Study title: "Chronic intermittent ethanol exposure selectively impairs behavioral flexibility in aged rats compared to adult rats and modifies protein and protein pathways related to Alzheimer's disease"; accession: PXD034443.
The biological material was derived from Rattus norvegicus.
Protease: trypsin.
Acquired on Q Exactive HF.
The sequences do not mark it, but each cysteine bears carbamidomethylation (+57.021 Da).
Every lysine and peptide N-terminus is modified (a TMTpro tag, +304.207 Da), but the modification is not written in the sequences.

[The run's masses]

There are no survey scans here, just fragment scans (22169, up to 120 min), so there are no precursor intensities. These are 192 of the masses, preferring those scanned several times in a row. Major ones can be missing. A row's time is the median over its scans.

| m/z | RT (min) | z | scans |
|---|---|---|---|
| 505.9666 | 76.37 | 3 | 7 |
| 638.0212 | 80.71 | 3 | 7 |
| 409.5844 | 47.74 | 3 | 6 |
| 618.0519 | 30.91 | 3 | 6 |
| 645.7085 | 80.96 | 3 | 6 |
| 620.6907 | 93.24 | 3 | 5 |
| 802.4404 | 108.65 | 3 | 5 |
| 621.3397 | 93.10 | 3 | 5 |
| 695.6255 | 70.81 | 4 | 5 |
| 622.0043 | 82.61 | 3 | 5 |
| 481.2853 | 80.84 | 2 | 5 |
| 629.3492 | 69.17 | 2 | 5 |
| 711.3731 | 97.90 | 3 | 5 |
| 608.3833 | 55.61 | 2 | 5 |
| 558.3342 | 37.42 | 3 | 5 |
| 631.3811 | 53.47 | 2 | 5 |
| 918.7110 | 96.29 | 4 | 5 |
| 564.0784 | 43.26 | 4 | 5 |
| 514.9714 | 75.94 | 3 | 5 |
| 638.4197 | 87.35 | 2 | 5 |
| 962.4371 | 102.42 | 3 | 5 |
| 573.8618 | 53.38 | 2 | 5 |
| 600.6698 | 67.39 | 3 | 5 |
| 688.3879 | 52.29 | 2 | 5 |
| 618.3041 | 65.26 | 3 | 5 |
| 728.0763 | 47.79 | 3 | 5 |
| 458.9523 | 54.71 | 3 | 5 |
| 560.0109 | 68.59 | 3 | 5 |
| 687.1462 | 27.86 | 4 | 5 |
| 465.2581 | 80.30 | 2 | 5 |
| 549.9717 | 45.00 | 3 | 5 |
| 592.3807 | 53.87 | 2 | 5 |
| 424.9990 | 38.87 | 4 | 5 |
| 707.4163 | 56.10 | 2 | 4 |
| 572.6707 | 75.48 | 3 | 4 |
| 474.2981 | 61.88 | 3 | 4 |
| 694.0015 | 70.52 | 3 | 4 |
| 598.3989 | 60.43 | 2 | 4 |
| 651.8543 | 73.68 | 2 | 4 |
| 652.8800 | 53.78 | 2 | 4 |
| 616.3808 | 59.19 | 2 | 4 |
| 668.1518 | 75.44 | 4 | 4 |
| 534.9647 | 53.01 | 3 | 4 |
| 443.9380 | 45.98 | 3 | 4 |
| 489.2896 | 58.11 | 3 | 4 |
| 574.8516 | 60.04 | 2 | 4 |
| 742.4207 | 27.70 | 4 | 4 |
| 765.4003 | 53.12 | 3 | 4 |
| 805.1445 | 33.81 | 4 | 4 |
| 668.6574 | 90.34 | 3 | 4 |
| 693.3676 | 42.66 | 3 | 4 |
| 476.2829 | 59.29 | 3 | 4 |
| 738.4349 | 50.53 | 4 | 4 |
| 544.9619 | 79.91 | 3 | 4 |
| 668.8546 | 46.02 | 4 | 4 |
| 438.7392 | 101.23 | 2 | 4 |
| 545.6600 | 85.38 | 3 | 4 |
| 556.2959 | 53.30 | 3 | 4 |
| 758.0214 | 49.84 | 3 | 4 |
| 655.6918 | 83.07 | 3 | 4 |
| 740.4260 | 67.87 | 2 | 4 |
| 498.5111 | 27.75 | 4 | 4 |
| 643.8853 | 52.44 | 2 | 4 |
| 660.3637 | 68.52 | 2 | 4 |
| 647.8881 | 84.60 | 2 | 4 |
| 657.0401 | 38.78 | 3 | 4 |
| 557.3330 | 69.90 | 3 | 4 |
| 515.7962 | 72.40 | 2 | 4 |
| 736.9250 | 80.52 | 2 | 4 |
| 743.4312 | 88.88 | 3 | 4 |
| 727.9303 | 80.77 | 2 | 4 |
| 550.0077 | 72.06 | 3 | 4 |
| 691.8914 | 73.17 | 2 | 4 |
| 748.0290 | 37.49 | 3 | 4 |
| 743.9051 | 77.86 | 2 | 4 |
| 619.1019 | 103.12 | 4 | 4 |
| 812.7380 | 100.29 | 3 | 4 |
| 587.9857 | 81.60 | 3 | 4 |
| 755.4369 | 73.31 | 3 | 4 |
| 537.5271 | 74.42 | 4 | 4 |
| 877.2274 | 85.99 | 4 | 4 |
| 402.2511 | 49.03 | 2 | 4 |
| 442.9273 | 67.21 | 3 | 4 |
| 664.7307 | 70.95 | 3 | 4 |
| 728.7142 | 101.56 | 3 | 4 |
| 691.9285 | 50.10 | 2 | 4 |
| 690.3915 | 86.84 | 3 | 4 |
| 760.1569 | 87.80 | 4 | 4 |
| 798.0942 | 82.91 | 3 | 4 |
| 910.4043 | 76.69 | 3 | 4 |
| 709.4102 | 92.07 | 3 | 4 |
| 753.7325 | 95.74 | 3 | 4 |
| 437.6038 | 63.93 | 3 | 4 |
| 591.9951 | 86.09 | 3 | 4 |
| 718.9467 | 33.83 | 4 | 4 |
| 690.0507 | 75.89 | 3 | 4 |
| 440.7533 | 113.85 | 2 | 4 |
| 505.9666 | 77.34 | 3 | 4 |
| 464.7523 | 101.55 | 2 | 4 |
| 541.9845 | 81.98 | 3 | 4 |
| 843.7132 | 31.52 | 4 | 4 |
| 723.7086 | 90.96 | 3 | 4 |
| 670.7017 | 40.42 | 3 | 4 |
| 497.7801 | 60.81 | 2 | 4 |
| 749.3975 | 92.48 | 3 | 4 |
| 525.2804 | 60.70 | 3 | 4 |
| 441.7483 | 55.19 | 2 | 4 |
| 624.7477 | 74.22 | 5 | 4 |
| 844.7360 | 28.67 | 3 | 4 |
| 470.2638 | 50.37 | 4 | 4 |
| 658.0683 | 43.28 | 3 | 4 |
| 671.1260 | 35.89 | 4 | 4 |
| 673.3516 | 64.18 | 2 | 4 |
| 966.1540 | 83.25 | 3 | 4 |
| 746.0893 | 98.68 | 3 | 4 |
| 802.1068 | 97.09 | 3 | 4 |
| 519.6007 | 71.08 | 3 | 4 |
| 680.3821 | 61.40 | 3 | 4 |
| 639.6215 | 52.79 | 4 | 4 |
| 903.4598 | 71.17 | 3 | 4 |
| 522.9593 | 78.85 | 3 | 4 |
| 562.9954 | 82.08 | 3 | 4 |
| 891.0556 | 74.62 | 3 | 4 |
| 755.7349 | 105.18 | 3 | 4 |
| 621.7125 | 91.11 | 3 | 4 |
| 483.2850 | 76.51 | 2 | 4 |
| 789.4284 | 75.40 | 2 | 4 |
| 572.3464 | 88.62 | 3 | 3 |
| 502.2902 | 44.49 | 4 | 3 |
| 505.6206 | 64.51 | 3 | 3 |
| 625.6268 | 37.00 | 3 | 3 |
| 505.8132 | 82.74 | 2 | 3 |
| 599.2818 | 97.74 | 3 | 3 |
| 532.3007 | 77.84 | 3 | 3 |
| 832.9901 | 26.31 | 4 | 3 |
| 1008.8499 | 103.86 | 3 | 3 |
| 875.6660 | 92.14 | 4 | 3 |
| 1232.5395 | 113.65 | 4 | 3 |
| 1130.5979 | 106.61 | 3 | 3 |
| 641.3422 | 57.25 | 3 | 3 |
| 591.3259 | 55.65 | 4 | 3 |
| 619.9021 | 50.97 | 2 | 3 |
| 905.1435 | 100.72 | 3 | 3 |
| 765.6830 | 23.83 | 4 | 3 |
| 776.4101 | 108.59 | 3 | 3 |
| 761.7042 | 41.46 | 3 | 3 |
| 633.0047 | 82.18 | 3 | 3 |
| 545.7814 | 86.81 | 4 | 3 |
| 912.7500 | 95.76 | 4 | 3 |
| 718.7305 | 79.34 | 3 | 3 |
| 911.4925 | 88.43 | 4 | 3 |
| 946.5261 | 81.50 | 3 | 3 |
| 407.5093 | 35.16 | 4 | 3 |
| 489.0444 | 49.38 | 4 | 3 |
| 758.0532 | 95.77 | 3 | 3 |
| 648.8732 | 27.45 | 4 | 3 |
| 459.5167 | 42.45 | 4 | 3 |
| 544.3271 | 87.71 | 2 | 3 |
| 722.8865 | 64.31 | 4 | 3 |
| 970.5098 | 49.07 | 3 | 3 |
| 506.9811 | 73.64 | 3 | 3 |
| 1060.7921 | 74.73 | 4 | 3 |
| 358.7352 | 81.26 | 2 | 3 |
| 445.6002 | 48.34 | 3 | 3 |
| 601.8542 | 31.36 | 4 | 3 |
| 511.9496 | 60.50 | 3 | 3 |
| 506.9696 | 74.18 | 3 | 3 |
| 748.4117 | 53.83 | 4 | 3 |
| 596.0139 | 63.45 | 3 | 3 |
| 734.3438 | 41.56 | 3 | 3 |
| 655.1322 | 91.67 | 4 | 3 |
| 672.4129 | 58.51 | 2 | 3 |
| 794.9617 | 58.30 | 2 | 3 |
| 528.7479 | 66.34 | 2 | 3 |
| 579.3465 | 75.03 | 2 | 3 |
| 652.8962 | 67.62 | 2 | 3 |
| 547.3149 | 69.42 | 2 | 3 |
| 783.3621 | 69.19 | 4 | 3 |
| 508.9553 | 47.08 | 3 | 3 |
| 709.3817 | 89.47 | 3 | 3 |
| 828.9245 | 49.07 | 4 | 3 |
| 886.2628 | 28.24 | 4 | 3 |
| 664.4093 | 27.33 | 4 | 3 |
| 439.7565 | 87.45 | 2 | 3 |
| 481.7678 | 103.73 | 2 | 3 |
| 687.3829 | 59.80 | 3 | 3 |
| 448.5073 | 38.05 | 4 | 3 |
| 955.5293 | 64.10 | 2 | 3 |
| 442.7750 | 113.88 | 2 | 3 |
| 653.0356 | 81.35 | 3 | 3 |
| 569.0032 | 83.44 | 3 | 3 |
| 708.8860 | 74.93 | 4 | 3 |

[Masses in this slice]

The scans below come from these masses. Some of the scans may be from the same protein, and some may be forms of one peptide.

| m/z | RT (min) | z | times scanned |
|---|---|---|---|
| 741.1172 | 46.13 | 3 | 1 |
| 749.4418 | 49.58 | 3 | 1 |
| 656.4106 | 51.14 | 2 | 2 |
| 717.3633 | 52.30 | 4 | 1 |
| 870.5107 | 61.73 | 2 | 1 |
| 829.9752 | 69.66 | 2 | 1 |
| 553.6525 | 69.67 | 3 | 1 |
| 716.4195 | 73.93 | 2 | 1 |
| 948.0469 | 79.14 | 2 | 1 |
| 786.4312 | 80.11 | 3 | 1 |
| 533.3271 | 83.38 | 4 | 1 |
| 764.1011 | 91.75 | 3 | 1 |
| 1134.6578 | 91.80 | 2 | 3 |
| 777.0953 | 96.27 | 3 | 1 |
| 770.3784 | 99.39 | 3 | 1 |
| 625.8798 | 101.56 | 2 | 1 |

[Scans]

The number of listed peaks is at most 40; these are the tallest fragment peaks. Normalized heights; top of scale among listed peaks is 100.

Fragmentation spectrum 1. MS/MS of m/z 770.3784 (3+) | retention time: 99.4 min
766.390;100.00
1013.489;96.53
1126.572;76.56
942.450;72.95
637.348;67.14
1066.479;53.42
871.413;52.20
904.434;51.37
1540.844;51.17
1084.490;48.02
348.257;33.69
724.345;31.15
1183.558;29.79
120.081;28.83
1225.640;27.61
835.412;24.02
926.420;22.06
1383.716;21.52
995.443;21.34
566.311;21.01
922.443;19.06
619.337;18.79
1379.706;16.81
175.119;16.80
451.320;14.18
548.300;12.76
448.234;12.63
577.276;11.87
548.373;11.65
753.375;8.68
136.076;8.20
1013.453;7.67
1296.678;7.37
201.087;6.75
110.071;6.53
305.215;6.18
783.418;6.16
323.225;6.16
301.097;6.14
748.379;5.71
Fragment assignments: y1 (175.12); y3 (448.23); y4 (577.28); y5 (724.35); y6 (871.41); y7 (942.45); y8 (1013.49); y9 (1126.57); y10 (1225.64); y11 (1296.68); y12 (1383.72); b3 (566.31); b4 (637.35); b5 (766.39); b6 (926.42); b7 (1013.45); b8 (1084.49); b9 (1183.56); b3-H2O (548.30); b4-H2O (619.34); b5-H2O (748.38); b7-H2O (995.44); b8-H2O (1066.48); internal-AE (201.09); imm. F (120.08); tag ion (305.22)
Proposed peptides: {"SSSAECSAVIAAFFECLR": 0.99}
Protein: E3 ubiquitin-protein ligase listerin (Ltn1, F1M9Q3)

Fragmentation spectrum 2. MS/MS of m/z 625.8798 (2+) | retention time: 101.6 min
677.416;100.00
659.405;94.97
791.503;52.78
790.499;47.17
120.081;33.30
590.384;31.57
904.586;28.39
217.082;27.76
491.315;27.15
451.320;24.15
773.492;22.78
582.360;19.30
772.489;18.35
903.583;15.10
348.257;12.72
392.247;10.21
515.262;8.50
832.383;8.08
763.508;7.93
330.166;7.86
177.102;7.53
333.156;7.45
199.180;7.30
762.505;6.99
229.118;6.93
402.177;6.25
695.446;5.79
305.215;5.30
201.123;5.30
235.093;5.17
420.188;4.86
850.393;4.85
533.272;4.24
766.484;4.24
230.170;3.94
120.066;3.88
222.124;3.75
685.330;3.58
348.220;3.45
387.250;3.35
Fragment assignments: y1 (120.07); y2 (235.09); b1 (392.25); b2 (491.32); b3 (590.38); b4 (677.42); b5 (790.50); b6 (903.58); y2-H2O (217.08); y3-H2O (330.17); b4-H2O (659.41); b5-H2O (772.49); a5 (762.51); internal-SL (201.12); internal-ID (229.12); tag ion (305.22)
Proposed peptides: {"SVVSLLIDT": 0.99}
Protein: FERM domain containing 5 (Frmd5, A0ABK0LPZ1)

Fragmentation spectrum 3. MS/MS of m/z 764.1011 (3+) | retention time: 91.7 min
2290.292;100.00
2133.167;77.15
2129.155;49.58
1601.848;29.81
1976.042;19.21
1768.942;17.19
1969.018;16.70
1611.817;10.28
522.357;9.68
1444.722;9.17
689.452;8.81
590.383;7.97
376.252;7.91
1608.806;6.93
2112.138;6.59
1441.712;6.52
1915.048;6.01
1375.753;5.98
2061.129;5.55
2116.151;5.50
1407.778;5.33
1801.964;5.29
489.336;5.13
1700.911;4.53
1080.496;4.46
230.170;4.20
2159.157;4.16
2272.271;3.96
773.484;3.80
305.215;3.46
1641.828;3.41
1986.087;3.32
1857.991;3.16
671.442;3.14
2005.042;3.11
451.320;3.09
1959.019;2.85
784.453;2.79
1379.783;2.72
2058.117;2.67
Fragment assignments: y1 (451.32); y2 (522.36); y4 (784.45); y11 (1601.85); y12 (1700.91); y13 (1801.96); y14 (1915.05); b1 (376.25); b2 (489.34); b3 (590.38); b4 (689.45); b10 (1407.78); b13 (1768.94); b4-H2O (671.44); a10 (1379.78); precursor (2290.29); tag ion (305.22)
Proposed peptides: {"ALTVPELTQQVFDAK with a sodium ion in place of a proton (+21.982 Da) (unlocalised)": 0.90}
Protein: Tubulin beta-5 chain (Tubb5, P69897)

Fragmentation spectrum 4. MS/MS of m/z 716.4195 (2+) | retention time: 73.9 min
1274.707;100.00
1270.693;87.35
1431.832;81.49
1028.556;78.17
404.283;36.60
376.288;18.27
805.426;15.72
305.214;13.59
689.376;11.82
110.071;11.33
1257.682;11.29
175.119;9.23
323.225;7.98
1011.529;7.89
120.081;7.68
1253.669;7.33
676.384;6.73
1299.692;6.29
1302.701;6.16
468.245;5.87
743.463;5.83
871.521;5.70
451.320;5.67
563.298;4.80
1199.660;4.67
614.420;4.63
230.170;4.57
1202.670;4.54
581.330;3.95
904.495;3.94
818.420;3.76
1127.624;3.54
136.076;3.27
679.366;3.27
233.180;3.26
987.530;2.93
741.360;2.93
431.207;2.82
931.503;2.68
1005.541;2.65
Fragment assignments: y1 (175.12); y5 (689.38); y6 (818.42); y7 (931.50); y8 (1028.56); b1 (404.28); b3 (614.42); b4 (743.46); b5 (871.52); y3-NH3 (431.21); y8-NH3 (1011.53); a1 (376.29); precursor (1431.83); internal-PLEQ (468.25); internal-PLEQL (581.33); internal-PLEQLC (741.36); tag ion (305.21)
Proposed peptides: {"VPLEQLCLR": 0.99}
Protein: RNA helicase (Dhx57, A0A0G2JZH9)

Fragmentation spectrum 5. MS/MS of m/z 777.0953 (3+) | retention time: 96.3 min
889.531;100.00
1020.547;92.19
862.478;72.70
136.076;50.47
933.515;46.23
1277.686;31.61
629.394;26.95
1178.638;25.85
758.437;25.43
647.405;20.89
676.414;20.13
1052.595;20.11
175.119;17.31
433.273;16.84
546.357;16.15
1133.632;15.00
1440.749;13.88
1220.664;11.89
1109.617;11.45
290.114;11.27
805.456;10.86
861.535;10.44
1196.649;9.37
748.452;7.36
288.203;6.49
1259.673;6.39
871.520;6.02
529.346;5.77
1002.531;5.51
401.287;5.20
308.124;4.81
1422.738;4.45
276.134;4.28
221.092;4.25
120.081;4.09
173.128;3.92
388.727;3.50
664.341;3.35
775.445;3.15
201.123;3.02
Fragment assignments: y1 (175.12); y2 (288.20); y3 (401.29); y4 (529.35); y5 (676.41); y6 (805.46); y7 (862.48); y8 (933.52); y9 (1020.55); y10 (1133.63); y11 (1220.66); y12 (1277.69); y13 (1440.75); b1 (433.27); b2 (546.36); b3 (647.41); b5 (889.53); b6 (1052.60); b7 (1109.62); b8 (1196.65); y9-H2O (1002.53); y12-H2O (1259.67); y13-H2O (1422.74); b3-H2O (629.39); b4-H2O (758.44); b5-H2O (871.52); b8-H2O (1178.64); a5 (861.54); internal-SL-CO (173.13); internal-SL (201.12); internal-YG (221.09); internal-FQ (276.13); internal-YGS-H2O (290.11); internal-YGS (308.12); imm. F (120.08); imm. Y (136.08)
Proposed peptides: {"QLTEIYGSLSAGEFQLIR": 0.99}
Protein: Protein OSCP1 (Oscp1, Q4QQS3)

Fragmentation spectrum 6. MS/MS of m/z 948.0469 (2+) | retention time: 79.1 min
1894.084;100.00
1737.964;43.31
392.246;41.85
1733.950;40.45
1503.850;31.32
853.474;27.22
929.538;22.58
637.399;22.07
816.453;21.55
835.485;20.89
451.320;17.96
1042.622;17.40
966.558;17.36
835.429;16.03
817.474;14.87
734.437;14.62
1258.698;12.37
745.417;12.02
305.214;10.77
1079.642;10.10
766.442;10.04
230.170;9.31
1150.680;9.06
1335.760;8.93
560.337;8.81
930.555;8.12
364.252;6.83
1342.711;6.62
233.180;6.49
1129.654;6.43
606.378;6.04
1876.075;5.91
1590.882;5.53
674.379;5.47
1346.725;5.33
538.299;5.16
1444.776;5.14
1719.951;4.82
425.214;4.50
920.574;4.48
Fragment assignments: y1 (451.32); y2 (637.40); y3 (766.44); y4 (853.47); y5 (966.56); y6 (1079.64); y7 (1150.68); y10 (1335.76); y12 (1503.85); b1 (392.25); b3 (560.34); b5 (674.38); b6 (745.42); b7 (816.45); b8 (929.54); b9 (1042.62); b10 (1129.65); b11 (1258.70); b12 (1444.78); a1 (364.25); internal-PAGGAA (425.21); tag ion (305.21)
Proposed peptides: {"SPAGGAALLSEWK": 0.99}
Protein: Sphingomyelin phosphodiesterase 3 (Smpd3, O35049)

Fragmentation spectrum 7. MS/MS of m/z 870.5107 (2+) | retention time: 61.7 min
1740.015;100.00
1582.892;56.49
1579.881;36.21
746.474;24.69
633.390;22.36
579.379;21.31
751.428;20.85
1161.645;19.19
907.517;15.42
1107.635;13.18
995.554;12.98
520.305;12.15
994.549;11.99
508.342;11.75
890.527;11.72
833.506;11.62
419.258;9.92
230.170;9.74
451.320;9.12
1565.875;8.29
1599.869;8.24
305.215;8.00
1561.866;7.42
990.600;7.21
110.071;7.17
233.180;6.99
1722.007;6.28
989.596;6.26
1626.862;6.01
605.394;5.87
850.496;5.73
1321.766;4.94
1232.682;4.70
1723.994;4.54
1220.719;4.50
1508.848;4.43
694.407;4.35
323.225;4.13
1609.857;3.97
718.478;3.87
Fragment assignments: y1 (451.32); y2 (508.34); y3 (579.38); y4 (694.41); y5 (751.43); y6 (850.50); y7 (907.52); y8 (994.55); y9 (1107.64); y10 (1220.72); y11 (1321.77); b1 (419.26); b2 (520.31); b3 (633.39); b4 (746.47); b5 (833.51); b6 (890.53); b7 (989.60); b9 (1161.65); b10 (1232.68); a3 (605.39); a4 (718.48); precursor (1740.02); tag ion (305.22); b7 isotope (990.60); y8 isotope (995.55)
Proposed peptides: {"NTLLSGVGDAGK": 0.99}
Protein: MAP7 domain-containing protein 2 (Map7d2, D4A4L4)

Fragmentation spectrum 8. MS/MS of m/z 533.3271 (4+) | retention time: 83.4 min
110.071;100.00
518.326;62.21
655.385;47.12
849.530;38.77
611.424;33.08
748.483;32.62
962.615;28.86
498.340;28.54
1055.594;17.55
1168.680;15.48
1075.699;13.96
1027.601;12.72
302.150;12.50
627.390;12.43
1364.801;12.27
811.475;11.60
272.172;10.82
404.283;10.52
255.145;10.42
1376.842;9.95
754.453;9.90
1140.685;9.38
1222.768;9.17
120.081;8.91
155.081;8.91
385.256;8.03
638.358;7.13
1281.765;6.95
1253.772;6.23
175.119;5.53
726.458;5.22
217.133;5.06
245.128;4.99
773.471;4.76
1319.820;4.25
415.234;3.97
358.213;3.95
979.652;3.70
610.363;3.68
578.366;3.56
Fragment assignments: y1 (175.12); y2 (272.17); y3 (385.26); y4 (498.34); y5 (611.42); y6 (748.48); y7 (849.53); y8 (962.62); y9 (1075.70); y10 (1222.77); y11 (1319.82); y12 (1376.84); b1 (404.28); b2 (518.33); b3 (655.39); b4 (754.45); b5 (811.48); b7 (1055.59); b8 (1168.68); b9 (1281.77); y2-NH3 (255.15); b3-NH3 (638.36); b10-H2O (1364.80); a3 (627.39); a4 (726.46); a7 (1027.60); a8 (1140.69); a9 (1253.77); internal-GP (155.08); internal-PF-CO (217.13); internal-PF (245.13); internal-GPF (302.15); internal-PFL (358.21); internal-GPFL (415.23); imm. H (110.07); imm. F (120.08)
Proposed peptides: {"VNHVGPFLLTHLLLPR": 0.99}
Protein: Dehydrogenase/reductase 13 (Dhrs13, A0ABK0LED0)

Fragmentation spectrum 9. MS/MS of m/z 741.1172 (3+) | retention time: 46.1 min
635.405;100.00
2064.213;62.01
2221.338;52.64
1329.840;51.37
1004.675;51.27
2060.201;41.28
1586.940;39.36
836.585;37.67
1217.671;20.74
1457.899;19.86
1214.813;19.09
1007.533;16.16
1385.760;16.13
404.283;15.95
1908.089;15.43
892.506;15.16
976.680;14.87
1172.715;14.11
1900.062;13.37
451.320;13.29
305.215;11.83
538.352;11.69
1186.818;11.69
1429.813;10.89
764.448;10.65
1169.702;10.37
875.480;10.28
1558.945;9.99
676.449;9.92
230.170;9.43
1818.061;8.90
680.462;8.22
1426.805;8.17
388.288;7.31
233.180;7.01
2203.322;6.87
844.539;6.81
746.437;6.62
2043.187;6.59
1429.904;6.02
Fragment assignments: y1 (451.32); y2 (538.35); y3 (635.41); y4 (764.45); y5 (892.51); y6 (1007.53); y8 (1217.67); y10 (1385.76); y11 (1818.06); b1 (404.28); b2 (836.59); b4 (1004.68); b6 (1214.81); b7 (1329.84); b8 (1457.90); b9 (1586.94); y4-H2O (746.44); y5-NH3 (875.48); a4 (976.68); a6 (1186.82); a8 (1429.90); a9 (1558.95); precursor (2221.34); tag ion (305.22)
Proposed peptides: {"VKPAPIDQEPSK": 0.99}
Protein: Serine--tRNA ligase, cytoplasmic (Sars1, Q6P799)

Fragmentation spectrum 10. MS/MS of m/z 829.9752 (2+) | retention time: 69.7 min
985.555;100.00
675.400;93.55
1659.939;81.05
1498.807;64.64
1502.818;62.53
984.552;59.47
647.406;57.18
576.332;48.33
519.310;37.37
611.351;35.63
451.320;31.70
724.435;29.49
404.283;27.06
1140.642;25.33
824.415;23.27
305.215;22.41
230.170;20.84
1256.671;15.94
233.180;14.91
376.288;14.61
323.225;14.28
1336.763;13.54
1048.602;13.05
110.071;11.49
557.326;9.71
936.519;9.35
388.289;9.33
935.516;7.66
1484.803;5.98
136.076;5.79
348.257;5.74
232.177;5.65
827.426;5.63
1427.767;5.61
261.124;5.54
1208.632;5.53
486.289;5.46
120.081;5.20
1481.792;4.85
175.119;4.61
Fragment assignments: y1 (451.32); y2 (611.35); y3 (724.44); y5 (984.55); y7 (1140.64); b1 (404.28); b2 (519.31); b3 (576.33); b4 (675.40); b6 (935.52); b7 (1048.60); b8 (1208.63); a1 (376.29); a4 (647.41); internal-PY (261.12); imm. Y (136.08); tag ion (305.22)
Proposed peptides: {"VDGVPYLCK": 0.99}
Protein: Disco-interacting protein 2 homolog A (Dip2a, F1LZ43)

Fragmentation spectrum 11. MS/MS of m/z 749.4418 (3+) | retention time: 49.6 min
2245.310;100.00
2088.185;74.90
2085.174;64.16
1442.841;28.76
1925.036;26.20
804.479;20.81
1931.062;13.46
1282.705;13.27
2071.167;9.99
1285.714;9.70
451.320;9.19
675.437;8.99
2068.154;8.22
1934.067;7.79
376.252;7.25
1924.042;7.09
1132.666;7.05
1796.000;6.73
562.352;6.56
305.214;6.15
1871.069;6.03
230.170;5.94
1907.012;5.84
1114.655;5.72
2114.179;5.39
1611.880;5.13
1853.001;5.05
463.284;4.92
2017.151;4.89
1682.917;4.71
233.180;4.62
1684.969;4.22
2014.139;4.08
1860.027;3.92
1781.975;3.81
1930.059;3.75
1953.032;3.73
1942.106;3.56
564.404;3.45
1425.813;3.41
Fragment assignments: y1 (451.32); y2 (564.40); y9 (1132.67); y12 (1442.84); y14 (1684.97); y16 (1871.07); b1 (376.25); b2 (463.28); b3 (562.35); b4 (675.44); b5 (804.48); b8 (1114.66); b14 (1611.88); b15 (1682.92); b16 (1796.00); y12-NH3 (1425.81); tag ion (305.21)
Proposed peptides: {"ASVLEPGRPASAGNALK": 0.99}
Protein: Reticulon-4 receptor (Rtn4r, Q99M75)

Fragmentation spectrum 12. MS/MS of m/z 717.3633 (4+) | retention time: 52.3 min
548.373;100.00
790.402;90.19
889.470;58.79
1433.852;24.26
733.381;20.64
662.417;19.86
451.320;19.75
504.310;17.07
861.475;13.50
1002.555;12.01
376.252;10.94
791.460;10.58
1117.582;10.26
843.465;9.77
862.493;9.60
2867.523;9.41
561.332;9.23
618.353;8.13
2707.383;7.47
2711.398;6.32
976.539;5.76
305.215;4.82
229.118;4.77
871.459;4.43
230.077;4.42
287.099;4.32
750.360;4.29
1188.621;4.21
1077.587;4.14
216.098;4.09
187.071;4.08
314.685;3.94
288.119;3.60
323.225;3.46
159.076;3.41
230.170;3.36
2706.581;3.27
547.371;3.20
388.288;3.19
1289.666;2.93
Fragment assignments: y1 (451.32); y2 (548.37); y3 (662.42); y4 (791.46); y5 (862.49); y6 (976.54); y7 (1077.59); b1 (376.25); b2 (504.31); b3 (561.33); b4 (618.35); b5 (733.38); b6 (790.40); b7 (889.47); b8 (1002.56); b9 (1117.58); b10 (1188.62); b11 (1289.67); b7-H2O (871.46); a7 (861.48); internal-TG (159.08); internal-DA (187.07); internal-NT (216.10); internal-LD (229.12); internal-GGD (230.08); internal-GGDG (287.10); internal-DAT (288.12); tag ion (305.22)
Proposed peptides: {"AQGGDGVLDATGEEANTNAENPK": 0.99}
Protein: RNA helicase (Dhx57, A0A0G2JZH9)

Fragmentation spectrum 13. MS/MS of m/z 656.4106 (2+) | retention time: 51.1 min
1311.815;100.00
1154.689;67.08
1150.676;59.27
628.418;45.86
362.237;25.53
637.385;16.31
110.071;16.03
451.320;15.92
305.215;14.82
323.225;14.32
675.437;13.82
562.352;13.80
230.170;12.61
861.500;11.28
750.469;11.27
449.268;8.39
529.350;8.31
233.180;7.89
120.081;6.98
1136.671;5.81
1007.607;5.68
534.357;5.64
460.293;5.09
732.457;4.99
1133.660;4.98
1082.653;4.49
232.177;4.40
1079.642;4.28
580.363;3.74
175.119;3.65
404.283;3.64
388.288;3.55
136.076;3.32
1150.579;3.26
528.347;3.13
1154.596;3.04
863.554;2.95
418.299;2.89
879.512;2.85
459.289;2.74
Fragment assignments: y1 (451.32); y2 (580.36); y3 (637.39); y4 (750.47); y5 (863.55); b1 (362.24); b2 (449.27); b3 (562.35); b4 (675.44); b5 (732.46); b6 (861.50); a3 (534.36); precursor (1311.82); tag ion (305.22)
Proposed peptides: {"GSILGEK": 0.60, "GSLLGEK": 0.35}
Protein: E3 ubiquitin-protein ligase listerin (Ltn1, F1M9Q3)

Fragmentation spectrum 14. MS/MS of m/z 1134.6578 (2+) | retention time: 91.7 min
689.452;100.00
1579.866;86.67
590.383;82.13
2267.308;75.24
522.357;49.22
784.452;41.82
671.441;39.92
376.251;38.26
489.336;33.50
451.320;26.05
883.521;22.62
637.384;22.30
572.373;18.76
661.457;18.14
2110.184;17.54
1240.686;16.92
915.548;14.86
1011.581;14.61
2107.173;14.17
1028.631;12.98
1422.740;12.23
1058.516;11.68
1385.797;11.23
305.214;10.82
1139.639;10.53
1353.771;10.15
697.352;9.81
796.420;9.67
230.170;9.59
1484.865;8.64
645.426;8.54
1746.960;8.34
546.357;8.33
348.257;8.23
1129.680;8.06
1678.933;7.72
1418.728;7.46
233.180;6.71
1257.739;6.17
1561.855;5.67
Compared with scan 3, the neutral mass is about 21.98 Da lighter. Shared peaks include scan 3's b1, b2, b3, b4, y1, y2 and y4. Shifted by that mass: that scan's b10 to 1385.80, b13 to 1746.96, y11 to 1579.87, y12 to 1678.93.
Fragment assignments: y1 (451.32); y2 (522.36); y3 (637.38); y4 (784.45); y5 (883.52); y6 (1011.58); y7 (1139.64); y8 (1240.69); y9 (1353.77); y11 (1579.87); y12 (1678.93); b1 (376.25); b2 (489.34); b3 (590.38); b4 (689.45); b6 (915.55); b7 (1028.63); b8 (1129.68); b9 (1257.74); b10 (1385.80); b11 (1484.87); b13 (1746.96); y11-H2O (1561.86); b3-H2O (572.37); b4-H2O (671.44); a1 (348.26); a4 (661.46); internal-PELTQQ (697.35); tag ion (305.21)
Proposed peptides: {"ALTVPELTQQVFDAK": 0.99}
Protein: Tubulin beta-5 chain (Tubb5, P69897)

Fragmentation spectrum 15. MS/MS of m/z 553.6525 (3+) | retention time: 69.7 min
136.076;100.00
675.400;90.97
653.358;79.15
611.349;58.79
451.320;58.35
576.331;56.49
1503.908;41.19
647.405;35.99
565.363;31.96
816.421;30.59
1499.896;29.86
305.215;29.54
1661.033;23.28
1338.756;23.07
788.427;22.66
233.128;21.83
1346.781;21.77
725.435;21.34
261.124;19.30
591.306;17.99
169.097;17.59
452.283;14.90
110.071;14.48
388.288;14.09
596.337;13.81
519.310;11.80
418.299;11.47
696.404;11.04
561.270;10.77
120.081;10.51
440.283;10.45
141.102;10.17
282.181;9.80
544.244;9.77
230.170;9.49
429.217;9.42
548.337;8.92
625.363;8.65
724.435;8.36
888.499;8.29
Same neutral mass as scan 10, in a different charge state and at about the same time. Shared peaks include scan 10's b2, b3, b4, y1, y2 and y3.
Fragment assignments: y1 (451.32); y2 (611.35); y3 (724.44); b2 (519.31); b3 (576.33); b4 (675.40); a3 (548.34); a4 (647.41); imm. Y (136.08); tag ion (305.22)
Proposed peptides: {"VDGVPYLCK": 0.99}
Protein: Disco-interacting protein 2 homolog A (Dip2a, F1LZ43)

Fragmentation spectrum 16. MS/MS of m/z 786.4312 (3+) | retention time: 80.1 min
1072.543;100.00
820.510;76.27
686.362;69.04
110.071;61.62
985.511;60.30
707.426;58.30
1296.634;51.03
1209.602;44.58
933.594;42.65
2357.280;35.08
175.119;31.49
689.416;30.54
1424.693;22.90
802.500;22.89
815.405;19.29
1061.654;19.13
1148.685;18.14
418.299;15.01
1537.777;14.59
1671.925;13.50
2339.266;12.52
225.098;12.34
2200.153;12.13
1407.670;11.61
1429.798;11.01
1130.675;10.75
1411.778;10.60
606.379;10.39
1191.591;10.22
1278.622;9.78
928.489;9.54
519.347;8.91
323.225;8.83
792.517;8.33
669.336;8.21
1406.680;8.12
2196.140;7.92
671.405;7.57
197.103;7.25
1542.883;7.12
Fragment assignments: y1 (175.12); y5 (686.36); y6 (815.41); y7 (928.49); y8 (985.51); y9 (1072.54); y10 (1209.60); y11 (1296.63); y12 (1424.69); y13 (1537.78); b1 (418.30); b2 (519.35); b3 (606.38); b4 (707.43); b5 (820.51); b6 (933.59); b7 (1061.65); b8 (1148.69); b11 (1429.80); b12 (1542.88); b13 (1671.93); y5-NH3 (669.34); y10-H2O (1191.59); y11-H2O (1278.62); y12-H2O (1406.68); y12-NH3 (1407.67); b4-H2O (689.42); b5-H2O (802.50); b8-H2O (1130.68); b11-H2O (1411.78); a5 (792.52); precursor (2357.28); internal-SH-CO (197.10); internal-SH (225.10); imm. H (110.07)
Proposed peptides: {"LTSTLLQSHSGIEPWLDR": 0.99}
Protein: Disco-interacting protein 2 homolog A (Dip2a, F1LZ43)

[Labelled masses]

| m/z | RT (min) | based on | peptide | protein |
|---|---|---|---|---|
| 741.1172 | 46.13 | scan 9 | VKPAPIDQEPSK | Sars1 |
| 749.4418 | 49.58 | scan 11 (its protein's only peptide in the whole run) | ASVLEPGRPASAGNALK | Rtn4r (rests on one peptide) |
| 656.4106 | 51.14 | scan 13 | GSILGEK (I or L uncertain) | Ltn1 |
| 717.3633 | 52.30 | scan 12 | AQGGDGVLDATGEEANTNAENPK | Dhx57 |
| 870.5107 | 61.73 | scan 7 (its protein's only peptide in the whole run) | NTLLSGVGDAGK | Map7d2 (rests on one peptide) |
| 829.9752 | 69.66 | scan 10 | VDGVPYLCK | Dip2a |
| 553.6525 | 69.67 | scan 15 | VDGVPYLCK | Dip2a |
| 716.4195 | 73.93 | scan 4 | VPLEQLCLR | Dhx57 |
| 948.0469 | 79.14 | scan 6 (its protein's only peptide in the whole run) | SPAGGAALLSEWK | Smpd3 (rests on one peptide) |
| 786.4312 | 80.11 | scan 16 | LTSTLLQSHSGIEPWLDR | Dip2a |
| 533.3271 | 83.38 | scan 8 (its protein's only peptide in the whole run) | VNHVGPFLLTHLLLPR | Dhrs13 (rests on one peptide) |
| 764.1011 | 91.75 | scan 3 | ALTVPELTQQVFDAK plus a sodium ion in place of a proton (+21.982 Da), site not determined | Tubb5 |
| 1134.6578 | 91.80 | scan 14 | ALTVPELTQQVFDAK | Tubb5 |
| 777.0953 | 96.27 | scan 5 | QLTEIYGSLSAGEFQLIR | Oscp1 |
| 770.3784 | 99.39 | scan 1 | SSSAECSAVIAAFFECLR | Ltn1 |
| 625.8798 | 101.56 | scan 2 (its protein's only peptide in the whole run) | SVVSLLIDT | Frmd5 (rests on one peptide) |

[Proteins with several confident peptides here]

- Scans 1 and 13: 2 peptides of E3 ubiquitin-protein ligase listerin (Ltn1, F1M9Q3). These scans cover residues 431-448 and 770-776 of its 1798 residues.
- Scans 4 and 12: 2 peptides of RNA helicase (Dhx57, A0A0G2JZH9). These scans cover residues 1097-1105 and 1289-1311 of its 1486 residues.
- Scans 10, 15 and 16: 2 peptides of Disco-interacting protein 2 homolog A (Dip2a, F1LZ43). These scans cover residues 150-167 and 723-731 of its 1571 residues.